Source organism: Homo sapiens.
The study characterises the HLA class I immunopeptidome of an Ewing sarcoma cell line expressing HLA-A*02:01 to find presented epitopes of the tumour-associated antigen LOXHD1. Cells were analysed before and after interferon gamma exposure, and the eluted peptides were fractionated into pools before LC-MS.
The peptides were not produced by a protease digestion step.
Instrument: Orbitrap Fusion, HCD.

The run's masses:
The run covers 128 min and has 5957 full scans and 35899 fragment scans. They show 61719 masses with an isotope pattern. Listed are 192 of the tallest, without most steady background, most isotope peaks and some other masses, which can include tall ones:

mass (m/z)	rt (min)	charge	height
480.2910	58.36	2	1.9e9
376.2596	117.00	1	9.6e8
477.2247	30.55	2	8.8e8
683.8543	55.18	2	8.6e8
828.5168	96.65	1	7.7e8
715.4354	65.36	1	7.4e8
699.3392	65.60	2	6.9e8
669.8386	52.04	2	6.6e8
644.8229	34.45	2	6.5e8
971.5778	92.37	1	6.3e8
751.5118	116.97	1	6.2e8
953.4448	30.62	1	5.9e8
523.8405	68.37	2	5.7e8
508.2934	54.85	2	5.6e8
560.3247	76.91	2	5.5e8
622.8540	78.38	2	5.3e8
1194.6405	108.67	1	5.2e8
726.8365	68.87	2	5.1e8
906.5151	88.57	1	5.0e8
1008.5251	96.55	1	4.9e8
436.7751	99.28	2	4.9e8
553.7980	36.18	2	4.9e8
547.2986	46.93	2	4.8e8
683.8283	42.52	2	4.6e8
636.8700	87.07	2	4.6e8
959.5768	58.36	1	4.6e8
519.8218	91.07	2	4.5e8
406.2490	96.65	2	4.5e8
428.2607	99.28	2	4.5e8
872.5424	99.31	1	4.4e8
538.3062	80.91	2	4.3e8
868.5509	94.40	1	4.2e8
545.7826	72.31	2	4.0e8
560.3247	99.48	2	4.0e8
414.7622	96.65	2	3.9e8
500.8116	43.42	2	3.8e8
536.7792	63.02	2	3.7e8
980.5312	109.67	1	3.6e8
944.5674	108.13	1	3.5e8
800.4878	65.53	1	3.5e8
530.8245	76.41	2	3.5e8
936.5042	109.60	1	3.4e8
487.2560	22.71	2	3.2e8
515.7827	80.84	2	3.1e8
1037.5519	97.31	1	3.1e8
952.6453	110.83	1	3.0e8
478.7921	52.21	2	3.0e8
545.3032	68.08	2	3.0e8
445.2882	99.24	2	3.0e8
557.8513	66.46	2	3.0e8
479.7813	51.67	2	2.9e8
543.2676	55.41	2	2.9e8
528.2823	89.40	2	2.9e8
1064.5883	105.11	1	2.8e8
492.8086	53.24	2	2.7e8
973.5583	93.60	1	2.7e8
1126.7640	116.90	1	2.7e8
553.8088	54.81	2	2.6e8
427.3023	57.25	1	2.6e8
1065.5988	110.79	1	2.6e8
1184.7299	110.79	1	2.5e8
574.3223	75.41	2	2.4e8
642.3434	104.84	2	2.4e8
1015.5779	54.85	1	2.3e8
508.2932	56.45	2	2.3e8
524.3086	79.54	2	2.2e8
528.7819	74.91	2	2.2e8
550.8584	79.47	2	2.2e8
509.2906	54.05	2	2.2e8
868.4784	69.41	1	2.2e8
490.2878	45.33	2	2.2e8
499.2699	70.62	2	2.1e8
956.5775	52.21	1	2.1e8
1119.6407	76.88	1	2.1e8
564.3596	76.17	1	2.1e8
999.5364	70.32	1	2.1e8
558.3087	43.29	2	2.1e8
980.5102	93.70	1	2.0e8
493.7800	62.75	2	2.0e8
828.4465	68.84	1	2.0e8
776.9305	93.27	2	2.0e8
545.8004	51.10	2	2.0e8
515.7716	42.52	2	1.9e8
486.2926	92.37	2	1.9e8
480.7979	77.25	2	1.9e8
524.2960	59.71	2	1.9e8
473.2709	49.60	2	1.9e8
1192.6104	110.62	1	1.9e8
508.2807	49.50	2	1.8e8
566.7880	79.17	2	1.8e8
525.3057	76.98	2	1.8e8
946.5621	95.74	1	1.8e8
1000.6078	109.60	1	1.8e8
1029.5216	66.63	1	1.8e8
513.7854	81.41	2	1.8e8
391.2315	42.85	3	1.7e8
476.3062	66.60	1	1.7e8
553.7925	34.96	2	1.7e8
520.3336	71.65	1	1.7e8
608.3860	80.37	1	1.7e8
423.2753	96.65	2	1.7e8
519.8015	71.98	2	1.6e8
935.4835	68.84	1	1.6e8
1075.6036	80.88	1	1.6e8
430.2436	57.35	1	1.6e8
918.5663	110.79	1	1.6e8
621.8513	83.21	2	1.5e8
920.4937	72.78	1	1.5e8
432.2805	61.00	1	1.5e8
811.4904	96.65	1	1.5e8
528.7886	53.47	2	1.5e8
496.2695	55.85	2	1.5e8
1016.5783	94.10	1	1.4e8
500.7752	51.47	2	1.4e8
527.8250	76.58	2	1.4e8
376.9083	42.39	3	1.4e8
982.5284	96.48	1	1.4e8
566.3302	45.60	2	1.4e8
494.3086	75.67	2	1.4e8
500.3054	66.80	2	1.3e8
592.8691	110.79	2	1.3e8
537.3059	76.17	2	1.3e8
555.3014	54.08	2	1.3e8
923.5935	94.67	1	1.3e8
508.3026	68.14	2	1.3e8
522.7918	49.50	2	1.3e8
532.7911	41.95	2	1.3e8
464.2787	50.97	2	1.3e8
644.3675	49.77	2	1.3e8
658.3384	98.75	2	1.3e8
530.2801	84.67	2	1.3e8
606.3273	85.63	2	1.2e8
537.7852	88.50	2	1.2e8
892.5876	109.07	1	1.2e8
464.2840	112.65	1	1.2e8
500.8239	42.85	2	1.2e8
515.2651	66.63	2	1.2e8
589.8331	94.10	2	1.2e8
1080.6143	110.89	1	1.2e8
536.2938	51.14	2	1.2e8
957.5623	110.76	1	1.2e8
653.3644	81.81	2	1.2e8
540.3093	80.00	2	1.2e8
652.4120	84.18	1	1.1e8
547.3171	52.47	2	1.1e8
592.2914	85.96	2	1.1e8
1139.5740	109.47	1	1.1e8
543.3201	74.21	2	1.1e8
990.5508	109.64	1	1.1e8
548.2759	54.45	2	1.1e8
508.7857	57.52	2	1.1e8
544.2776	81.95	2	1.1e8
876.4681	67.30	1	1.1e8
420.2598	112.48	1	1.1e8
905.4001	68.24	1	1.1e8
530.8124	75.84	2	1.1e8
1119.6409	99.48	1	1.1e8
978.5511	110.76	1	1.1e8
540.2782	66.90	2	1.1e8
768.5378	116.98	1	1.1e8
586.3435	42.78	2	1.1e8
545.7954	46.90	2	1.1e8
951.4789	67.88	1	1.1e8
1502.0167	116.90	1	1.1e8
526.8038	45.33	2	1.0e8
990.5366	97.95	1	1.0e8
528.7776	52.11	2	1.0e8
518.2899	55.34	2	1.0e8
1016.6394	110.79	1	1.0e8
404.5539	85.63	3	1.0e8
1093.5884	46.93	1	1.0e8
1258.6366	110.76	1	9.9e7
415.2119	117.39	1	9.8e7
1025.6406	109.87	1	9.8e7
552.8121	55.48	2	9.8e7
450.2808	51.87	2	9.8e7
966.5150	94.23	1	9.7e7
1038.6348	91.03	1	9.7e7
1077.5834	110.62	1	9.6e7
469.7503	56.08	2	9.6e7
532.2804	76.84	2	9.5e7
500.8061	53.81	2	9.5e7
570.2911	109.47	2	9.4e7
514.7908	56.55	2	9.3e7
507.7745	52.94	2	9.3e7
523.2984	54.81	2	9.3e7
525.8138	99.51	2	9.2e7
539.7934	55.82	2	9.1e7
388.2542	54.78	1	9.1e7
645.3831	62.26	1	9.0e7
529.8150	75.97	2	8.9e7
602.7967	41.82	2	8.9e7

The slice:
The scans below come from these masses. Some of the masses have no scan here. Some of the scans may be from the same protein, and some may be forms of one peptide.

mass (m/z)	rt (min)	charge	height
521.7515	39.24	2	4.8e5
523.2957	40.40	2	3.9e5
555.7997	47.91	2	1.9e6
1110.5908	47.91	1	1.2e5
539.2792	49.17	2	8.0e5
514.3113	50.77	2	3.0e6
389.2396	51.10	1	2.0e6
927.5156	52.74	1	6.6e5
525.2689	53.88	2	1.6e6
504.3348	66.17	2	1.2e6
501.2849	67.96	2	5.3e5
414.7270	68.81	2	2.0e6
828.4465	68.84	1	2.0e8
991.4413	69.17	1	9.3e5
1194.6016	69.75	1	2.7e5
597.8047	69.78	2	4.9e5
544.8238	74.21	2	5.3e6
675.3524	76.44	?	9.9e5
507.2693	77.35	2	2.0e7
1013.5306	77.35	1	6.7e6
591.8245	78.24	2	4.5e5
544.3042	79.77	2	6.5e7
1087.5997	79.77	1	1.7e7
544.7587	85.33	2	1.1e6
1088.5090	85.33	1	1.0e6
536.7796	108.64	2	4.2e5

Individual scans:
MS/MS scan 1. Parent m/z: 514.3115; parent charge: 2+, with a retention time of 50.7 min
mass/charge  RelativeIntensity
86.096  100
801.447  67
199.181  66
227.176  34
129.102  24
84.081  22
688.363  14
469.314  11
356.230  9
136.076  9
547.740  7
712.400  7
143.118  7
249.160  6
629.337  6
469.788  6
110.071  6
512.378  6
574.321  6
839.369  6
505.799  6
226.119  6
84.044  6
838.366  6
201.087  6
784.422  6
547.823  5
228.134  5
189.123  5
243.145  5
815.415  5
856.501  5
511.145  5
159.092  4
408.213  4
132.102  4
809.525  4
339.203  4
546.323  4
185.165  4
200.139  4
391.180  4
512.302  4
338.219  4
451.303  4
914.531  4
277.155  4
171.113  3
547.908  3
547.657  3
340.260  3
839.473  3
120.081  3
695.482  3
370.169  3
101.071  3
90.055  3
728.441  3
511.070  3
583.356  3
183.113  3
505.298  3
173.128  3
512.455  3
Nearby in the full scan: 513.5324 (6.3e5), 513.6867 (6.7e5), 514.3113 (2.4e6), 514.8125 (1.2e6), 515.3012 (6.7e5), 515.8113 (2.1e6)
Peak labels: 84.044 (immonium E-H2O), 84.081 (immonium K-NH3), 86.096 (immonium L/I), 90.055 (y1), 199.181 (a2), 200.139 (internal LN-CO), 201.087 (y2-H2O), 227.176 (b2), 228.134 (internal LN), 243.145 (internal NK), 340.260 (b3), 356.230 (internal LNK), 469.314 (internal ILNK), 469.788 (b8++), 505.799 (p-NH3++), 574.321 (y5), 688.363 (y6), 695.482 (b6), 784.422 (y7-NH3), 801.447 (y7), 809.525 (b7), 914.531 (y8)
Candidate sequences:
- LILNKINEA	confident

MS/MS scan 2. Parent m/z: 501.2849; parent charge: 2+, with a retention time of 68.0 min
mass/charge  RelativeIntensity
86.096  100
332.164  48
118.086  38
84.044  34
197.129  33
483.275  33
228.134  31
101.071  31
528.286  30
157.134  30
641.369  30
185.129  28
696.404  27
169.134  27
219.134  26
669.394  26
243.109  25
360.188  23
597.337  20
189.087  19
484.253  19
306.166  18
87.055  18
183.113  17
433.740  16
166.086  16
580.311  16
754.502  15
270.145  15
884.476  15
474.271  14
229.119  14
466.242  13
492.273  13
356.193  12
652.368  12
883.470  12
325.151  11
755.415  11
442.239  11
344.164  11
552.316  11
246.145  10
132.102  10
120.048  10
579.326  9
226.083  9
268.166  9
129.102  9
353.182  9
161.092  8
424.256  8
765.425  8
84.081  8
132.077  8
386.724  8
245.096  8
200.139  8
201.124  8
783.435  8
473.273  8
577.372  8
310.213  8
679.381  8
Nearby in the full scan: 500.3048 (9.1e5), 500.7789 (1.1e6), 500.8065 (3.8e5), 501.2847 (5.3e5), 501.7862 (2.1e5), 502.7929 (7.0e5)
Peak labels: 84.044 (immonium Q-NH3), 86.096 (immonium L/I), 87.055 (immonium N), 101.071 (a1), 118.086 (y1), 201.124 (y2-H2O), 219.134 (y2), 306.166 (y3), 353.182 (b3-NH3), 356.193 (internal LQN), 466.242 (b4-H2O), 484.253 (b4), 579.326 (b5-H2O), 580.311 (b5-NH3), 597.337 (b5), 679.381 (b6-NH3), 696.404 (b6), 765.425 (b7-H2O), 783.435 (b7), 884.476 (b8)
Candidate sequences:
- QLQNIVSTV	confident
Probable second peptide in the scan: ALM(ox)PVLNQV (2+), giving 185.129 (b2), 246.145 (y2), 332.164 (b3), 360.188 (y3), 473.273 (y4), 528.286 (b5), 641.369 (b6), 669.394 (y6), 755.415 (b7), 883.470 (b8)

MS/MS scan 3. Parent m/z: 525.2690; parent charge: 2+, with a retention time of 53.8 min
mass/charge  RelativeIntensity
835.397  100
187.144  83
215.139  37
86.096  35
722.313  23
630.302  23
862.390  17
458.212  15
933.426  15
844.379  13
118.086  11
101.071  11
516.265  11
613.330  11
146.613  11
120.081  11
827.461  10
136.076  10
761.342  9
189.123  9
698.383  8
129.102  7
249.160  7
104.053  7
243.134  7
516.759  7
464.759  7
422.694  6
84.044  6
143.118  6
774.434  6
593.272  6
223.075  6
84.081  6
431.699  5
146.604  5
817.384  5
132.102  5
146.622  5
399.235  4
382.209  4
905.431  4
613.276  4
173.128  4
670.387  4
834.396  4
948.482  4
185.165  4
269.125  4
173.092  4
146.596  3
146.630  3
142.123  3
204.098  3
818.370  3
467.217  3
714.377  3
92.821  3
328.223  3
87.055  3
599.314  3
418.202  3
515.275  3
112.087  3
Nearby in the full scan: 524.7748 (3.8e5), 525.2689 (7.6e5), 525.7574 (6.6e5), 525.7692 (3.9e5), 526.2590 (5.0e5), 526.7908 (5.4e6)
Peak labels: 84.044 (immonium E-H2O), 86.096 (immonium L/I), 112.087 (immonium R-NH3), 187.144 (a2), 215.139 (b2), 223.075 (y2), 243.134 (internal LE), 328.223 (b3), 399.235 (internal LER), 418.202 (y7++), 464.759 (b8++), 516.265 (p-H2O++), 516.759 (p-NH3++), 593.272 (y5), 722.313 (y6), 817.384 (y7-H2O), 818.370 (y7-NH3), 827.461 (b7), 835.397 (y7), 948.482 (y8)
Candidate sequences:
- TLLERVDTC	confident
Probable second peptide in the scan: RLMNDMTAV (2+), giving 118.086 (y1), 189.123 (y2), 515.275 (b4), 630.302 (b5), 761.342 (b6), 862.390 (b7), 933.426 (b8)

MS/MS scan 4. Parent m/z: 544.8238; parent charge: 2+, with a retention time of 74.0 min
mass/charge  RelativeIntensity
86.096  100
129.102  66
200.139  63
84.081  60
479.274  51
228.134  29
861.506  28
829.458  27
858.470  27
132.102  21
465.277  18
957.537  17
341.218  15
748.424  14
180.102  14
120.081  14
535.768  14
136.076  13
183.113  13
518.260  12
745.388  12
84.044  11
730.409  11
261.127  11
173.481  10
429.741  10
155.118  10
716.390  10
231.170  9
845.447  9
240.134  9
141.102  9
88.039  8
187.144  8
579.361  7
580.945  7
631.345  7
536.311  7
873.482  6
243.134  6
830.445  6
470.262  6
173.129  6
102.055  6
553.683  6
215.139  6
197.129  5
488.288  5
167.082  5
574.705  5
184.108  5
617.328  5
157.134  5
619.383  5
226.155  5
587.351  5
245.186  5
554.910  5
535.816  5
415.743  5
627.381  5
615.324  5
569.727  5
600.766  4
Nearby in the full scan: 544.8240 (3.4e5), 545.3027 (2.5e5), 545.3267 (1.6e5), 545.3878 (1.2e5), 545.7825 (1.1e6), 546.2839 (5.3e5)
Peak labels: 84.044 (immonium E-H2O), 84.081 (immonium K-NH3), 86.096 (immonium L/I), 102.055 (immonium E), 132.102 (y1), 200.139 (a2), 215.139 (internal LE-CO), 228.134 (b2), 231.170 (y2), 243.134 (internal LE), 261.127 (internal M(ox)L), 341.218 (b3), 429.741 (b7++), 470.262 (b4), 479.274 (b8++), 488.288 (internal KM(ox)LV), 518.260 (internal LEKM(ox)), 535.816 (p-H2O++), 536.311 (p-NH3++), 619.383 (y5), 730.409 (y6-H2O), 745.388 (b6), 748.424 (y6), 858.470 (b7), 861.506 (y7), 957.537 (b8)
Candidate sequences:
- NLLEKM(ox)LVL	confident

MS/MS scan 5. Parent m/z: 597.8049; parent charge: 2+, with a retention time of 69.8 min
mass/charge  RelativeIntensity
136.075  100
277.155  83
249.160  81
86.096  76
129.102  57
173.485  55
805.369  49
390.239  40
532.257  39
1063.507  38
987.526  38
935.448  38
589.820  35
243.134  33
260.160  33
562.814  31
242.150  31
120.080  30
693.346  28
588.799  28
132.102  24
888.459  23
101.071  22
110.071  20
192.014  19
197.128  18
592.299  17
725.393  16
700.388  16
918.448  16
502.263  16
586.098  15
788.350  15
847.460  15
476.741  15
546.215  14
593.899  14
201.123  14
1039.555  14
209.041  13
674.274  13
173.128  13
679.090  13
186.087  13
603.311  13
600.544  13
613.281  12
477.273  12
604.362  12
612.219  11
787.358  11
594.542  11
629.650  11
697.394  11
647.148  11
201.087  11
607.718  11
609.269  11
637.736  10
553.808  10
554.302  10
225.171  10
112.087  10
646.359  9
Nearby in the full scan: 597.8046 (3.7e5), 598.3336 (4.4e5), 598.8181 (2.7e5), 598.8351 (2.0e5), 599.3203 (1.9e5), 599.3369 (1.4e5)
Peak labels: 86.096 (immonium L/I), 101.071 (immonium Q), 132.102 (y1), 136.075 (immonium Y), 173.128 (internal IS-CO), 186.087 (internal GQ), 201.123 (internal IS), 242.150 (y2-H2O), 243.134 (y2-NH3), 249.160 (a2), 260.160 (y2), 277.155 (b2), 390.239 (b3), 477.273 (b4), 502.263 (y5), 588.799 (p-H2O++), 592.299 (b5), 603.311 (y6), 693.346 (b6), 787.358 (y8-H2O), 788.350 (y8-NH3), 805.369 (y8), 918.448 (y9), 935.448 (b9), 1063.507 (b10)
Candidate sequences:
- YLISDTGGQQL	confident

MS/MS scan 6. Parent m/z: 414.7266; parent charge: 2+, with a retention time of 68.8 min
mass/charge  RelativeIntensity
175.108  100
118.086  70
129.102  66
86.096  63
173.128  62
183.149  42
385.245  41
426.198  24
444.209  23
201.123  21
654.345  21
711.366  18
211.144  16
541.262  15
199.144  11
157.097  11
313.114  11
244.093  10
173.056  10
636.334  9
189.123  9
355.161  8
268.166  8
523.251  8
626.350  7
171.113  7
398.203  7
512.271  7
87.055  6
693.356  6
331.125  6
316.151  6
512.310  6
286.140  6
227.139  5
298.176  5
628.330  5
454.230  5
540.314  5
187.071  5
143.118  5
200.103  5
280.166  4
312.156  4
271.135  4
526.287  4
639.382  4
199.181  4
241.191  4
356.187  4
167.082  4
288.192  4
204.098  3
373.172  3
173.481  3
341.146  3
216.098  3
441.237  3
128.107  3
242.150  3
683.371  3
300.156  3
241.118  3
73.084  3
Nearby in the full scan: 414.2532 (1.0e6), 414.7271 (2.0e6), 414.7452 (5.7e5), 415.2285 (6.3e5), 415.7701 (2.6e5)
Peak labels: 86.096 (immonium L/I), 118.086 (y1), 143.118 (internal IG-CO), 157.097 (y2-H2O), 171.113 (internal IG), 173.056 (internal DG), 173.128 (a2), 175.108 (y2), 183.149 (internal PI-CO), 201.123 (b2), 211.144 (internal PI), 244.093 (internal DGA), 268.166 (internal PIG), 286.140 (internal LDG), 288.192 (y3), 316.151 (b3), 341.146 (internal DGAP), 355.161 (b4-H2O), 373.172 (b4), 385.245 (y4), 426.198 (b5-H2O), 444.209 (b5), 523.251 (b6-H2O), 541.262 (b6), 626.350 (a7), 628.330 (y7), 636.334 (b7-H2O), 654.345 (b7), 683.371 (a8), 693.356 (b8-H2O), 711.366 (b8)
Candidate sequences:
- SLDGAPIGV	fairly confident

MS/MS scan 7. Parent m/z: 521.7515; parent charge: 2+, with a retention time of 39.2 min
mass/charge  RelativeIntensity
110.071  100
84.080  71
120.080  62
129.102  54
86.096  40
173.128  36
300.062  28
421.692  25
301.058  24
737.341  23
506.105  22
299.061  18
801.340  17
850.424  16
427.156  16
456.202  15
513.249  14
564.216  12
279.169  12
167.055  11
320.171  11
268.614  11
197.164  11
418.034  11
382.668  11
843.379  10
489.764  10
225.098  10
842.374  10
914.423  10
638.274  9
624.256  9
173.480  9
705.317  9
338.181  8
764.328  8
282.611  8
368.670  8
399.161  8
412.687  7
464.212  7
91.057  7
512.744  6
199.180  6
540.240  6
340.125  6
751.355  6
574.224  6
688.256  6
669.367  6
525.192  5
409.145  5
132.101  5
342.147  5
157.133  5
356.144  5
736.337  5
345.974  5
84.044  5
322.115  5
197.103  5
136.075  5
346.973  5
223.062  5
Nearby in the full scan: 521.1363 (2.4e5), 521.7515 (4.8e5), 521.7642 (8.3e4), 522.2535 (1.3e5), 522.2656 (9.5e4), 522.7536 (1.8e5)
Peak labels: 86.096 (immonium L/I), 110.071 (immonium H), 120.080 (immonium F), 132.101 (y1), 173.128 (a2), 279.169 (y2), 320.171 (b3-H2O), 322.115 (internal HSD-H2O), 338.181 (b3), 340.125 (internal HSD), 382.668 (b7++), 412.687 (y7-H2O++), 421.692 (y7++), 427.156 (internal HSDS), 456.202 (b8++), 512.744 (p-H2O++), 540.240 (b5), 705.317 (y6), 736.337 (a7), 764.328 (b7), 842.374 (y7), 843.379 (y7 iso1)
Candidate sequences:
- SIHSDSHFL	confident

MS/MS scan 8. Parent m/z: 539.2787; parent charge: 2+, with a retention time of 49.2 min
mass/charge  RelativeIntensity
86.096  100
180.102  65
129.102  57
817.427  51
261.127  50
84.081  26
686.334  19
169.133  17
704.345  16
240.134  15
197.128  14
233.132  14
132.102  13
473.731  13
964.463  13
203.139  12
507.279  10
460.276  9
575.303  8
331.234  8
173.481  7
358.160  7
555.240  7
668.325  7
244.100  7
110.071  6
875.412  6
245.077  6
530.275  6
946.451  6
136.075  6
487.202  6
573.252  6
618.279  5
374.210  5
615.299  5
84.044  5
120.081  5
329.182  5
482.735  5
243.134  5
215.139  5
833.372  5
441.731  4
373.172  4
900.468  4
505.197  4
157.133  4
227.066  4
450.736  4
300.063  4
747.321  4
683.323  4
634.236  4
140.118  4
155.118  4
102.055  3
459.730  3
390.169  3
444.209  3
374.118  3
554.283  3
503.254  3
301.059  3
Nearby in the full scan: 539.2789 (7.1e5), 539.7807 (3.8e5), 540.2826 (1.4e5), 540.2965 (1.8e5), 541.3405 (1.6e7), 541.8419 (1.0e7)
Peak labels: 84.044 (immonium E-H2O), 84.081 (immonium K-NH3), 86.096 (immonium L/I), 102.055 (immonium E), 132.102 (y1), 197.128 (b2-CH4SO), 203.139 (y2), 215.139 (internal IE-CO), 227.066 (internal ED-H2O), 233.132 (a2), 243.134 (internal IE), 245.077 (internal ED), 261.127 (b2), 329.182 (internal EKA), 331.234 (y3), 358.160 (internal IED), 373.172 (internal DEK), 374.118 (internal EDE), 374.210 (b3), 390.169 (internal M(ox)IE), 444.209 (internal DEKA), 450.736 (y8-CH4SO++), 460.276 (y4), 473.731 (b8++), 482.735 (y8++), 487.202 (internal IEDE), 503.254 (b4), 505.197 (internal M(ox)IED), 507.279 (p-CH4SO++), 530.275 (p-H2O++), 554.283 (b5-CH4SO), 575.303 (y5), 618.279 (b5), 683.323 (b6-CH4SO), 686.334 (y6-H2O), 704.345 (y6), 747.321 (b6), 817.427 (y7), 875.412 (b7), 900.468 (y8-CH4SO), 946.451 (b8), 964.463 (y8)
Candidate sequences:
- IM(ox)IEDEKAL	confident

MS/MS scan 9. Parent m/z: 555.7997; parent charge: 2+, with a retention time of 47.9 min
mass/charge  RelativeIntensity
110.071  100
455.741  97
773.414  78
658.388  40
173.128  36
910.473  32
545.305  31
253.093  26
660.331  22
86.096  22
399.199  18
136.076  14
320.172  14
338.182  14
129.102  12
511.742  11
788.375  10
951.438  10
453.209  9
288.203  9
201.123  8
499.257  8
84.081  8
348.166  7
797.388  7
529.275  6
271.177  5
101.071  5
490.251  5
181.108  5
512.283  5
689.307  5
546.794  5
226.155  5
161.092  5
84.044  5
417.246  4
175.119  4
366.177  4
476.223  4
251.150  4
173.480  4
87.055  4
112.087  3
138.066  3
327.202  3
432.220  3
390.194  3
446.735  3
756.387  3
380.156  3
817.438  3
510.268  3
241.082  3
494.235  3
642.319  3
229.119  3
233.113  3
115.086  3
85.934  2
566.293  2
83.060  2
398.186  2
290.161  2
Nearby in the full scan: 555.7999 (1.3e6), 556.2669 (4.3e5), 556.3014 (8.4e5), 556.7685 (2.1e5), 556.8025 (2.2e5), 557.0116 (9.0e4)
Peak labels: 84.044 (immonium E-H2O), 86.096 (immonium L/I), 101.071 (immonium Q), 110.071 (immonium H), 112.087 (immonium R-NH3), 173.128 (a2), 201.123 (b2), 229.119 (internal DL), 251.150 (internal LH), 253.093 (internal HD), 271.177 (y2-NH3), 288.203 (y2), 320.172 (b3-H2O), 338.182 (b3), 366.177 (internal LHD), 417.246 (y3), 446.735 (y7-H2O++), 453.209 (b4), 455.741 (y7++), 490.251 (b8++), 494.235 (internal HDLQ), 512.283 (y8++), 545.305 (y4), 546.794 (p-H2O++), 566.293 (b5), 658.388 (y5), 756.387 (y6-NH3), 773.414 (y6), 910.473 (y7)
Candidate sequences:
- SLHDLQERL	fairly confident

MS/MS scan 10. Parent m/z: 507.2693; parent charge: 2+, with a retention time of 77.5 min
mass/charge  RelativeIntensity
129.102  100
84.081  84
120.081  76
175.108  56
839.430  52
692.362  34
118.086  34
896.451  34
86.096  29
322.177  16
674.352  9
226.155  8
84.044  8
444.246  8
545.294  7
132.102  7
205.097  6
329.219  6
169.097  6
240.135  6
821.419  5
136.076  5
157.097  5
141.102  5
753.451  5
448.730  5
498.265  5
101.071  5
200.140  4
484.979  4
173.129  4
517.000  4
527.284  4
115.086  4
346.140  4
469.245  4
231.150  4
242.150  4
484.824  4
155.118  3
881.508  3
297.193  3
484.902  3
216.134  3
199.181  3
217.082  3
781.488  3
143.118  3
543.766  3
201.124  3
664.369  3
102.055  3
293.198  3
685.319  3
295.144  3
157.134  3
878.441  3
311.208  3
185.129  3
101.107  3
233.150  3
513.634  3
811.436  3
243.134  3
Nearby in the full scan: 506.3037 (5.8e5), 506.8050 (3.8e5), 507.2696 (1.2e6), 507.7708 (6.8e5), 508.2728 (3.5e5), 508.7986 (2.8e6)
Peak labels: 84.081 (immonium K-NH3), 86.096 (immonium L/I), 101.107 (a1), 118.086 (y1), 120.081 (immonium F), 157.097 (y2-H2O), 173.129 (internal SI-CO), 175.108 (y2), 201.124 (internal SI), 205.097 (internal FG), 216.134 (b2), 217.082 (internal DT), 295.144 (internal FF), 311.208 (b3-H2O), 322.177 (y3), 329.219 (b3), 444.246 (b4), 448.730 (b8++), 469.245 (y4), 498.265 (p-H2O++), 527.284 (b5-H2O), 545.294 (b5), 664.369 (a6), 674.352 (b6-H2O), 685.319 (y6), 692.362 (b6), 811.436 (a7), 821.419 (b7-H2O), 839.430 (b7), 878.441 (b8-H2O), 896.451 (b8)
Candidate sequences:
- KSIDTFFGV	confident

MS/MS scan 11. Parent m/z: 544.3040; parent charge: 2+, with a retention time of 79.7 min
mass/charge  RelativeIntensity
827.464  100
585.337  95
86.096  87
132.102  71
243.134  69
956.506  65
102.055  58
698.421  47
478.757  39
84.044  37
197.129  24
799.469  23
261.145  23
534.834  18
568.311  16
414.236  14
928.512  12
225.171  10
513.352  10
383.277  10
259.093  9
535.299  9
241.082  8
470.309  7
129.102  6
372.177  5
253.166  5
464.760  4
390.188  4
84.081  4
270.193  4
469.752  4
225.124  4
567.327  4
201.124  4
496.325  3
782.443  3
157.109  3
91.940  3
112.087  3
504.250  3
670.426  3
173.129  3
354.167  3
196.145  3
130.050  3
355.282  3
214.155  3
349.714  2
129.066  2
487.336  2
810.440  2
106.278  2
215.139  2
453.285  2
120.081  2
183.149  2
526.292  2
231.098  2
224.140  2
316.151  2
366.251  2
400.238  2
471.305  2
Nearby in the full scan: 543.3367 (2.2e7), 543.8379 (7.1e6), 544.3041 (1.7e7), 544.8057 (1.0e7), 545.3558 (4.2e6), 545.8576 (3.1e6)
Peak labels: 84.044 (immonium E-H2O), 86.096 (immonium L/I), 102.055 (immonium E), 112.087 (immonium R-NH3), 132.102 (y1), 173.129 (internal LS-CO), 201.124 (internal LS), 231.098 (internal EE-CO), 241.082 (internal EE-H2O), 243.134 (y2-H2O), 253.166 (b2-NH3), 259.093 (internal EE), 261.145 (y2), 270.193 (b2), 316.151 (internal LSD), 349.714 (b6++), 355.282 (a3), 366.251 (b3-NH3), 372.177 (y3-H2O), 383.277 (b3), 390.188 (y3), 414.236 (b7++), 453.285 (b4-NH3), 469.752 (b8-H2O++), 470.309 (b4), 478.757 (b8++), 535.299 (p-H2O++), 567.327 (b5-H2O), 568.311 (b5-NH3), 585.337 (b5), 670.426 (a6), 698.421 (b6), 799.469 (a7), 810.440 (b7-NH3), 827.464 (b7), 928.512 (a8), 956.506 (b8)
Candidate sequences:
- RLLSDLEEL	confident

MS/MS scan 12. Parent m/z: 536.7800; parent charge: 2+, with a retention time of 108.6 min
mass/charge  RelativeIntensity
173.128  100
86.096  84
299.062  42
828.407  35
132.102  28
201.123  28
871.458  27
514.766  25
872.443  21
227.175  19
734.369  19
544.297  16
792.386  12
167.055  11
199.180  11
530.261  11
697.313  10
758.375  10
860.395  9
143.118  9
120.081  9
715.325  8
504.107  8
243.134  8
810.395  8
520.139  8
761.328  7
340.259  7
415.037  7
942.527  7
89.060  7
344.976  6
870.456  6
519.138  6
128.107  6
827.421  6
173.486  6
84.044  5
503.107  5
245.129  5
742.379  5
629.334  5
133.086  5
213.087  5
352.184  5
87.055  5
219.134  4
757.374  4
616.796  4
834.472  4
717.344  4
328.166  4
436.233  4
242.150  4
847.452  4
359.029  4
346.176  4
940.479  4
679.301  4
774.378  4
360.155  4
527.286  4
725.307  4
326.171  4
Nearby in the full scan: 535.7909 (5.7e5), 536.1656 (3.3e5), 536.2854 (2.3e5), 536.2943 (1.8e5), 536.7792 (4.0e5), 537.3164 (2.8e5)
Peak labels: nothing assigned
Candidate sequences: unidentified

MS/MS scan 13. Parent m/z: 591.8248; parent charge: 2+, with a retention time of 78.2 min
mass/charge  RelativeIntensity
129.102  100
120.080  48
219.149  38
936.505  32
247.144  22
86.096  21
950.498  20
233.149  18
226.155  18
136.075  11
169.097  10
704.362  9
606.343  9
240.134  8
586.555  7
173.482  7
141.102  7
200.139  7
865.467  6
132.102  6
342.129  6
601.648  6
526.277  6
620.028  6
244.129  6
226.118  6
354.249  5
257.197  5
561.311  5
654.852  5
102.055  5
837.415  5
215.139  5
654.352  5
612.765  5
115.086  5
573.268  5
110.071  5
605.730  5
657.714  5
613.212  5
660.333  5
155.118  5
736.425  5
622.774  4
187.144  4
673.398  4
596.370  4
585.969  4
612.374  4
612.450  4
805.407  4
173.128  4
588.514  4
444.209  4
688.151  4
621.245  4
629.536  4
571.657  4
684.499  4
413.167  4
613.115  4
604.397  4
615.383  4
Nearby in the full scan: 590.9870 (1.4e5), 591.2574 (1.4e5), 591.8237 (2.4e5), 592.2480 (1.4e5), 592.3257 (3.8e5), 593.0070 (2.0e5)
Peak labels: 86.096 (immonium L/I), 102.055 (immonium E), 120.080 (immonium F), 132.102 (y1), 215.139 (y2-H2O), 219.149 (a2), 233.149 (y2), 247.144 (b2), 444.209 (internal AEDK), 526.277 (b9++), 736.425 (y6), 837.415 (b7), 865.467 (y7), 936.505 (y8), 950.498 (b8)
Candidate sequences:
- FVAEDKFITL	confident

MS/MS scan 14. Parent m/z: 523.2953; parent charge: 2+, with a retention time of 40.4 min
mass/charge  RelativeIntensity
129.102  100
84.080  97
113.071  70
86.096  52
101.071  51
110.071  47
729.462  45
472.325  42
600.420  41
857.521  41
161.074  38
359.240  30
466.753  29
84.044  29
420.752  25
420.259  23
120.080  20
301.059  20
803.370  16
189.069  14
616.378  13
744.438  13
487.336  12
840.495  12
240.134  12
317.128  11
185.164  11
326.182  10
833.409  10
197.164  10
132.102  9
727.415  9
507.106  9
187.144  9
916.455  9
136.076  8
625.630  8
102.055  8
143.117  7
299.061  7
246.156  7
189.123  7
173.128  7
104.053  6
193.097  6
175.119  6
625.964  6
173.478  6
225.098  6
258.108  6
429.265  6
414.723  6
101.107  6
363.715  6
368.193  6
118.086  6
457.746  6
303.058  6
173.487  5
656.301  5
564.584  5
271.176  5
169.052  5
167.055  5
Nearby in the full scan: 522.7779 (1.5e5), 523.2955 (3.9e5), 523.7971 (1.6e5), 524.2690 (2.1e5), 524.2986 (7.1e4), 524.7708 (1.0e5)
Peak labels: 84.044 (immonium E-H2O), 84.080 (immonium K-NH3), 86.096 (immonium L/I), 101.071 (immonium Q), 101.107 (immonium K), 102.055 (immonium E), 104.053 (immonium M), 132.102 (y1), 161.074 (a2), 189.069 (b2), 271.176 (y2-NH3), 317.128 (b3), 359.240 (y3), 420.259 (y7-H2O++), 420.752 (y7-NH3++), 429.265 (y7++), 457.746 (b8++), 472.325 (y4), 600.420 (y5), 729.462 (y6), 840.495 (y7-NH3), 857.521 (y7)
Candidate sequences:
- GMQEKLARL	confident
Probable second peptide in the scan: KLFNESHGI (2+), giving 189.123 (y2), 326.182 (y3), 656.301 (y6), 803.370 (y7), 916.455 (y8)

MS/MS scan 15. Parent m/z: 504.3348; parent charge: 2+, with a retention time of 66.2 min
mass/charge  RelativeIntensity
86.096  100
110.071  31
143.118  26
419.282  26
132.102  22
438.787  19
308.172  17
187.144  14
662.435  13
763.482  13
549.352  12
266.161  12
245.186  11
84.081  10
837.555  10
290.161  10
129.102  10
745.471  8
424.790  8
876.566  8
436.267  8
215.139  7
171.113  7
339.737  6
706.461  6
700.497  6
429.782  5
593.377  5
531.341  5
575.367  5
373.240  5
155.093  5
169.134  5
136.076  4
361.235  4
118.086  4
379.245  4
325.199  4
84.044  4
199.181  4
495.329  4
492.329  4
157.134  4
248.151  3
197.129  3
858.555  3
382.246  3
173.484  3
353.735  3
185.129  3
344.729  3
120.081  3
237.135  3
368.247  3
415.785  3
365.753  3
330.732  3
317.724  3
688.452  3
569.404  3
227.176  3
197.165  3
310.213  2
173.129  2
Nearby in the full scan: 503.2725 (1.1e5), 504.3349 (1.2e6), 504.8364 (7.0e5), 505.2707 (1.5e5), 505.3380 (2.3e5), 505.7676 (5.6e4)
Peak labels: 84.081 (immonium K-NH3), 86.096 (immonium L/I), 110.071 (immonium H), 132.102 (y1), 143.118 (a2), 171.113 (b2), 187.144 (internal LT-CO), 197.129 (internal LT-H2O), 215.139 (internal LT), 227.176 (y2-H2O), 237.135 (internal VH), 245.186 (y2), 266.161 (internal HK), 290.161 (b3-H2O), 308.172 (b3), 373.240 (b7-H2O++), 379.245 (internal HKL), 382.246 (b7++), 419.282 (y7++), 429.782 (b8-H2O++), 436.267 (b4), 438.787 (b8++), 492.329 (internal HKLL), 495.329 (p-H2O++), 531.341 (b5-H2O), 549.352 (b5), 662.435 (b6), 700.497 (y6), 745.471 (b7-H2O), 763.482 (b7), 837.555 (y7), 858.555 (b8-H2O), 876.566 (b8)
Candidate sequences:
- AVHKLLTLI	confident

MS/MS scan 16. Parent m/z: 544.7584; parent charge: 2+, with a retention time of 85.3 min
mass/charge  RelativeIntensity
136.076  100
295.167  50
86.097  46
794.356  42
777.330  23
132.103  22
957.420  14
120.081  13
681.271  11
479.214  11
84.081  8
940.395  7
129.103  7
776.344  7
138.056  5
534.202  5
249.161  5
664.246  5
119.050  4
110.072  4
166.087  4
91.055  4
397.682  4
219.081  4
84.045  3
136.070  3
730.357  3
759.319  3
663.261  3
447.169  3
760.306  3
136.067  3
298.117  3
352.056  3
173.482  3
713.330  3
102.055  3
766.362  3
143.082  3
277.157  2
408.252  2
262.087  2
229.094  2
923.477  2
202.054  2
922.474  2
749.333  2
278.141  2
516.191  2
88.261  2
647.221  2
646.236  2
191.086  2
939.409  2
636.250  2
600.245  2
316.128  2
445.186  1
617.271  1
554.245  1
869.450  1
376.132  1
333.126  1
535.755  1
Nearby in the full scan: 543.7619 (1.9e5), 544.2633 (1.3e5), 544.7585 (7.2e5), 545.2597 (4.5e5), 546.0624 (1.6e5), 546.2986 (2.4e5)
Peak labels: 86.097 (immonium L/I), 120.081 (immonium F), 132.103 (y1), 136.076 (immonium Y), 191.086 (a2), 219.081 (b2), 229.094 (internal NN), 262.087 (internal M(ox)N), 277.157 (y2-H2O), 295.167 (y2), 298.117 (internal NNS-H2O), 316.128 (internal NNS), 333.126 (b3), 376.132 (internal M(ox)NN), 408.252 (y3), 447.169 (b4), 516.191 (b5-H2O), 534.202 (b5), 535.755 (p-H2O++), 617.271 (b6-CH4SO), 663.261 (b6-H2O), 664.246 (b6-NH3), 681.271 (b6), 730.357 (b7-CH4SO), 766.362 (a7), 776.344 (b7-H2O), 777.330 (b7-NH3), 794.356 (b7), 939.409 (b8-H2O), 940.395 (b8-NH3), 957.420 (b8)
Candidate sequences:
- AM(ox)NNSFIYI	confident

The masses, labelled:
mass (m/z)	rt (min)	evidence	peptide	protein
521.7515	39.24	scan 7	SIHSDSHFL	PIKFYVE
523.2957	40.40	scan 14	GMQEKLARL	CCDC28A
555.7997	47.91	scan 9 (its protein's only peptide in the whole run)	SLHDLQERL	STIM1 (rests on one peptide)
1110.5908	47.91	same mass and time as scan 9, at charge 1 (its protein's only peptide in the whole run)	SLHDLQERL	STIM1 (rests on one peptide)
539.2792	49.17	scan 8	IM(ox)IEDEKAL	KDM5B
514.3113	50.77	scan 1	LILNKINEA	MATR3
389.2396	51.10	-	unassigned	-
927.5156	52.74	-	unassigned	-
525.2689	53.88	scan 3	TLLERVDTC	MSH6
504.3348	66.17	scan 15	AVHKLLTLI	MSH6
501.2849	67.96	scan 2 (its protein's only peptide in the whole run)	QLQNIVSTV	TBP (or a close relative) (rests on one peptide)
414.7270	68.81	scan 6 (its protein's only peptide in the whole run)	SLDGAPIGV	EPB41L2 (rests on one peptide)
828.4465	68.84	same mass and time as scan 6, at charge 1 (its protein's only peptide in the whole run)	SLDGAPIGV	EPB41L2 (rests on one peptide)
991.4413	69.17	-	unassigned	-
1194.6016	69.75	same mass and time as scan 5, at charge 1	YLISDTGGQQL	PIKFYVE
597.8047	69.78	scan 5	YLISDTGGQQL	PIKFYVE
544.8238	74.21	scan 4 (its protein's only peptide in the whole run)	NLLEKM(ox)LVL	MAPK12 (rests on one peptide)
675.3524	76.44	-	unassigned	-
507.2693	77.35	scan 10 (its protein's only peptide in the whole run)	KSIDTFFGV	RNASEH2B (rests on one peptide)
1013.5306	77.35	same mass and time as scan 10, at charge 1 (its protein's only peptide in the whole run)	KSIDTFFGV	RNASEH2B (rests on one peptide)
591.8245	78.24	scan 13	FVAEDKFITL	BLTP2
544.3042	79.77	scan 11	RLLSDLEEL	CCDC28A
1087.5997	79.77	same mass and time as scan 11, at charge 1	RLLSDLEEL	CCDC28A
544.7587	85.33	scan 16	AM(ox)NNSFIYI	BLTP2
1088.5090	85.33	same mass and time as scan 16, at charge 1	AM(ox)NNSFIYI	BLTP2
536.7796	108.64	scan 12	unassigned	-

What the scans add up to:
- Scans 3 and 15: 2 peptides of DNA mismatch repair protein Msh6 (MSH6, P52701). These scans cover residues 757-765 and 1349-1357 of its 1360 residues.
- Scans 5 and 7: 2 peptides of 1-phosphatidylinositol 3-phosphate 5-kinase (PIKFYVE, Q9Y2I7). These scans cover residues 547-557 and 2001-2009 of its 2098 residues.
- Scans 11 and 14: 2 peptides of Coiled-coil domain-containing protein 28A (CCDC28A, Q8IWP9). These scans cover residues 211-219 and 245-253 of its 274 residues.
- Scans 13 and 16: 2 peptides of Bridge-like lipid transfer protein family member 2 (BLTP2, Q14667). These scans cover residues 743-752 and 2110-2118 of its 2235 residues.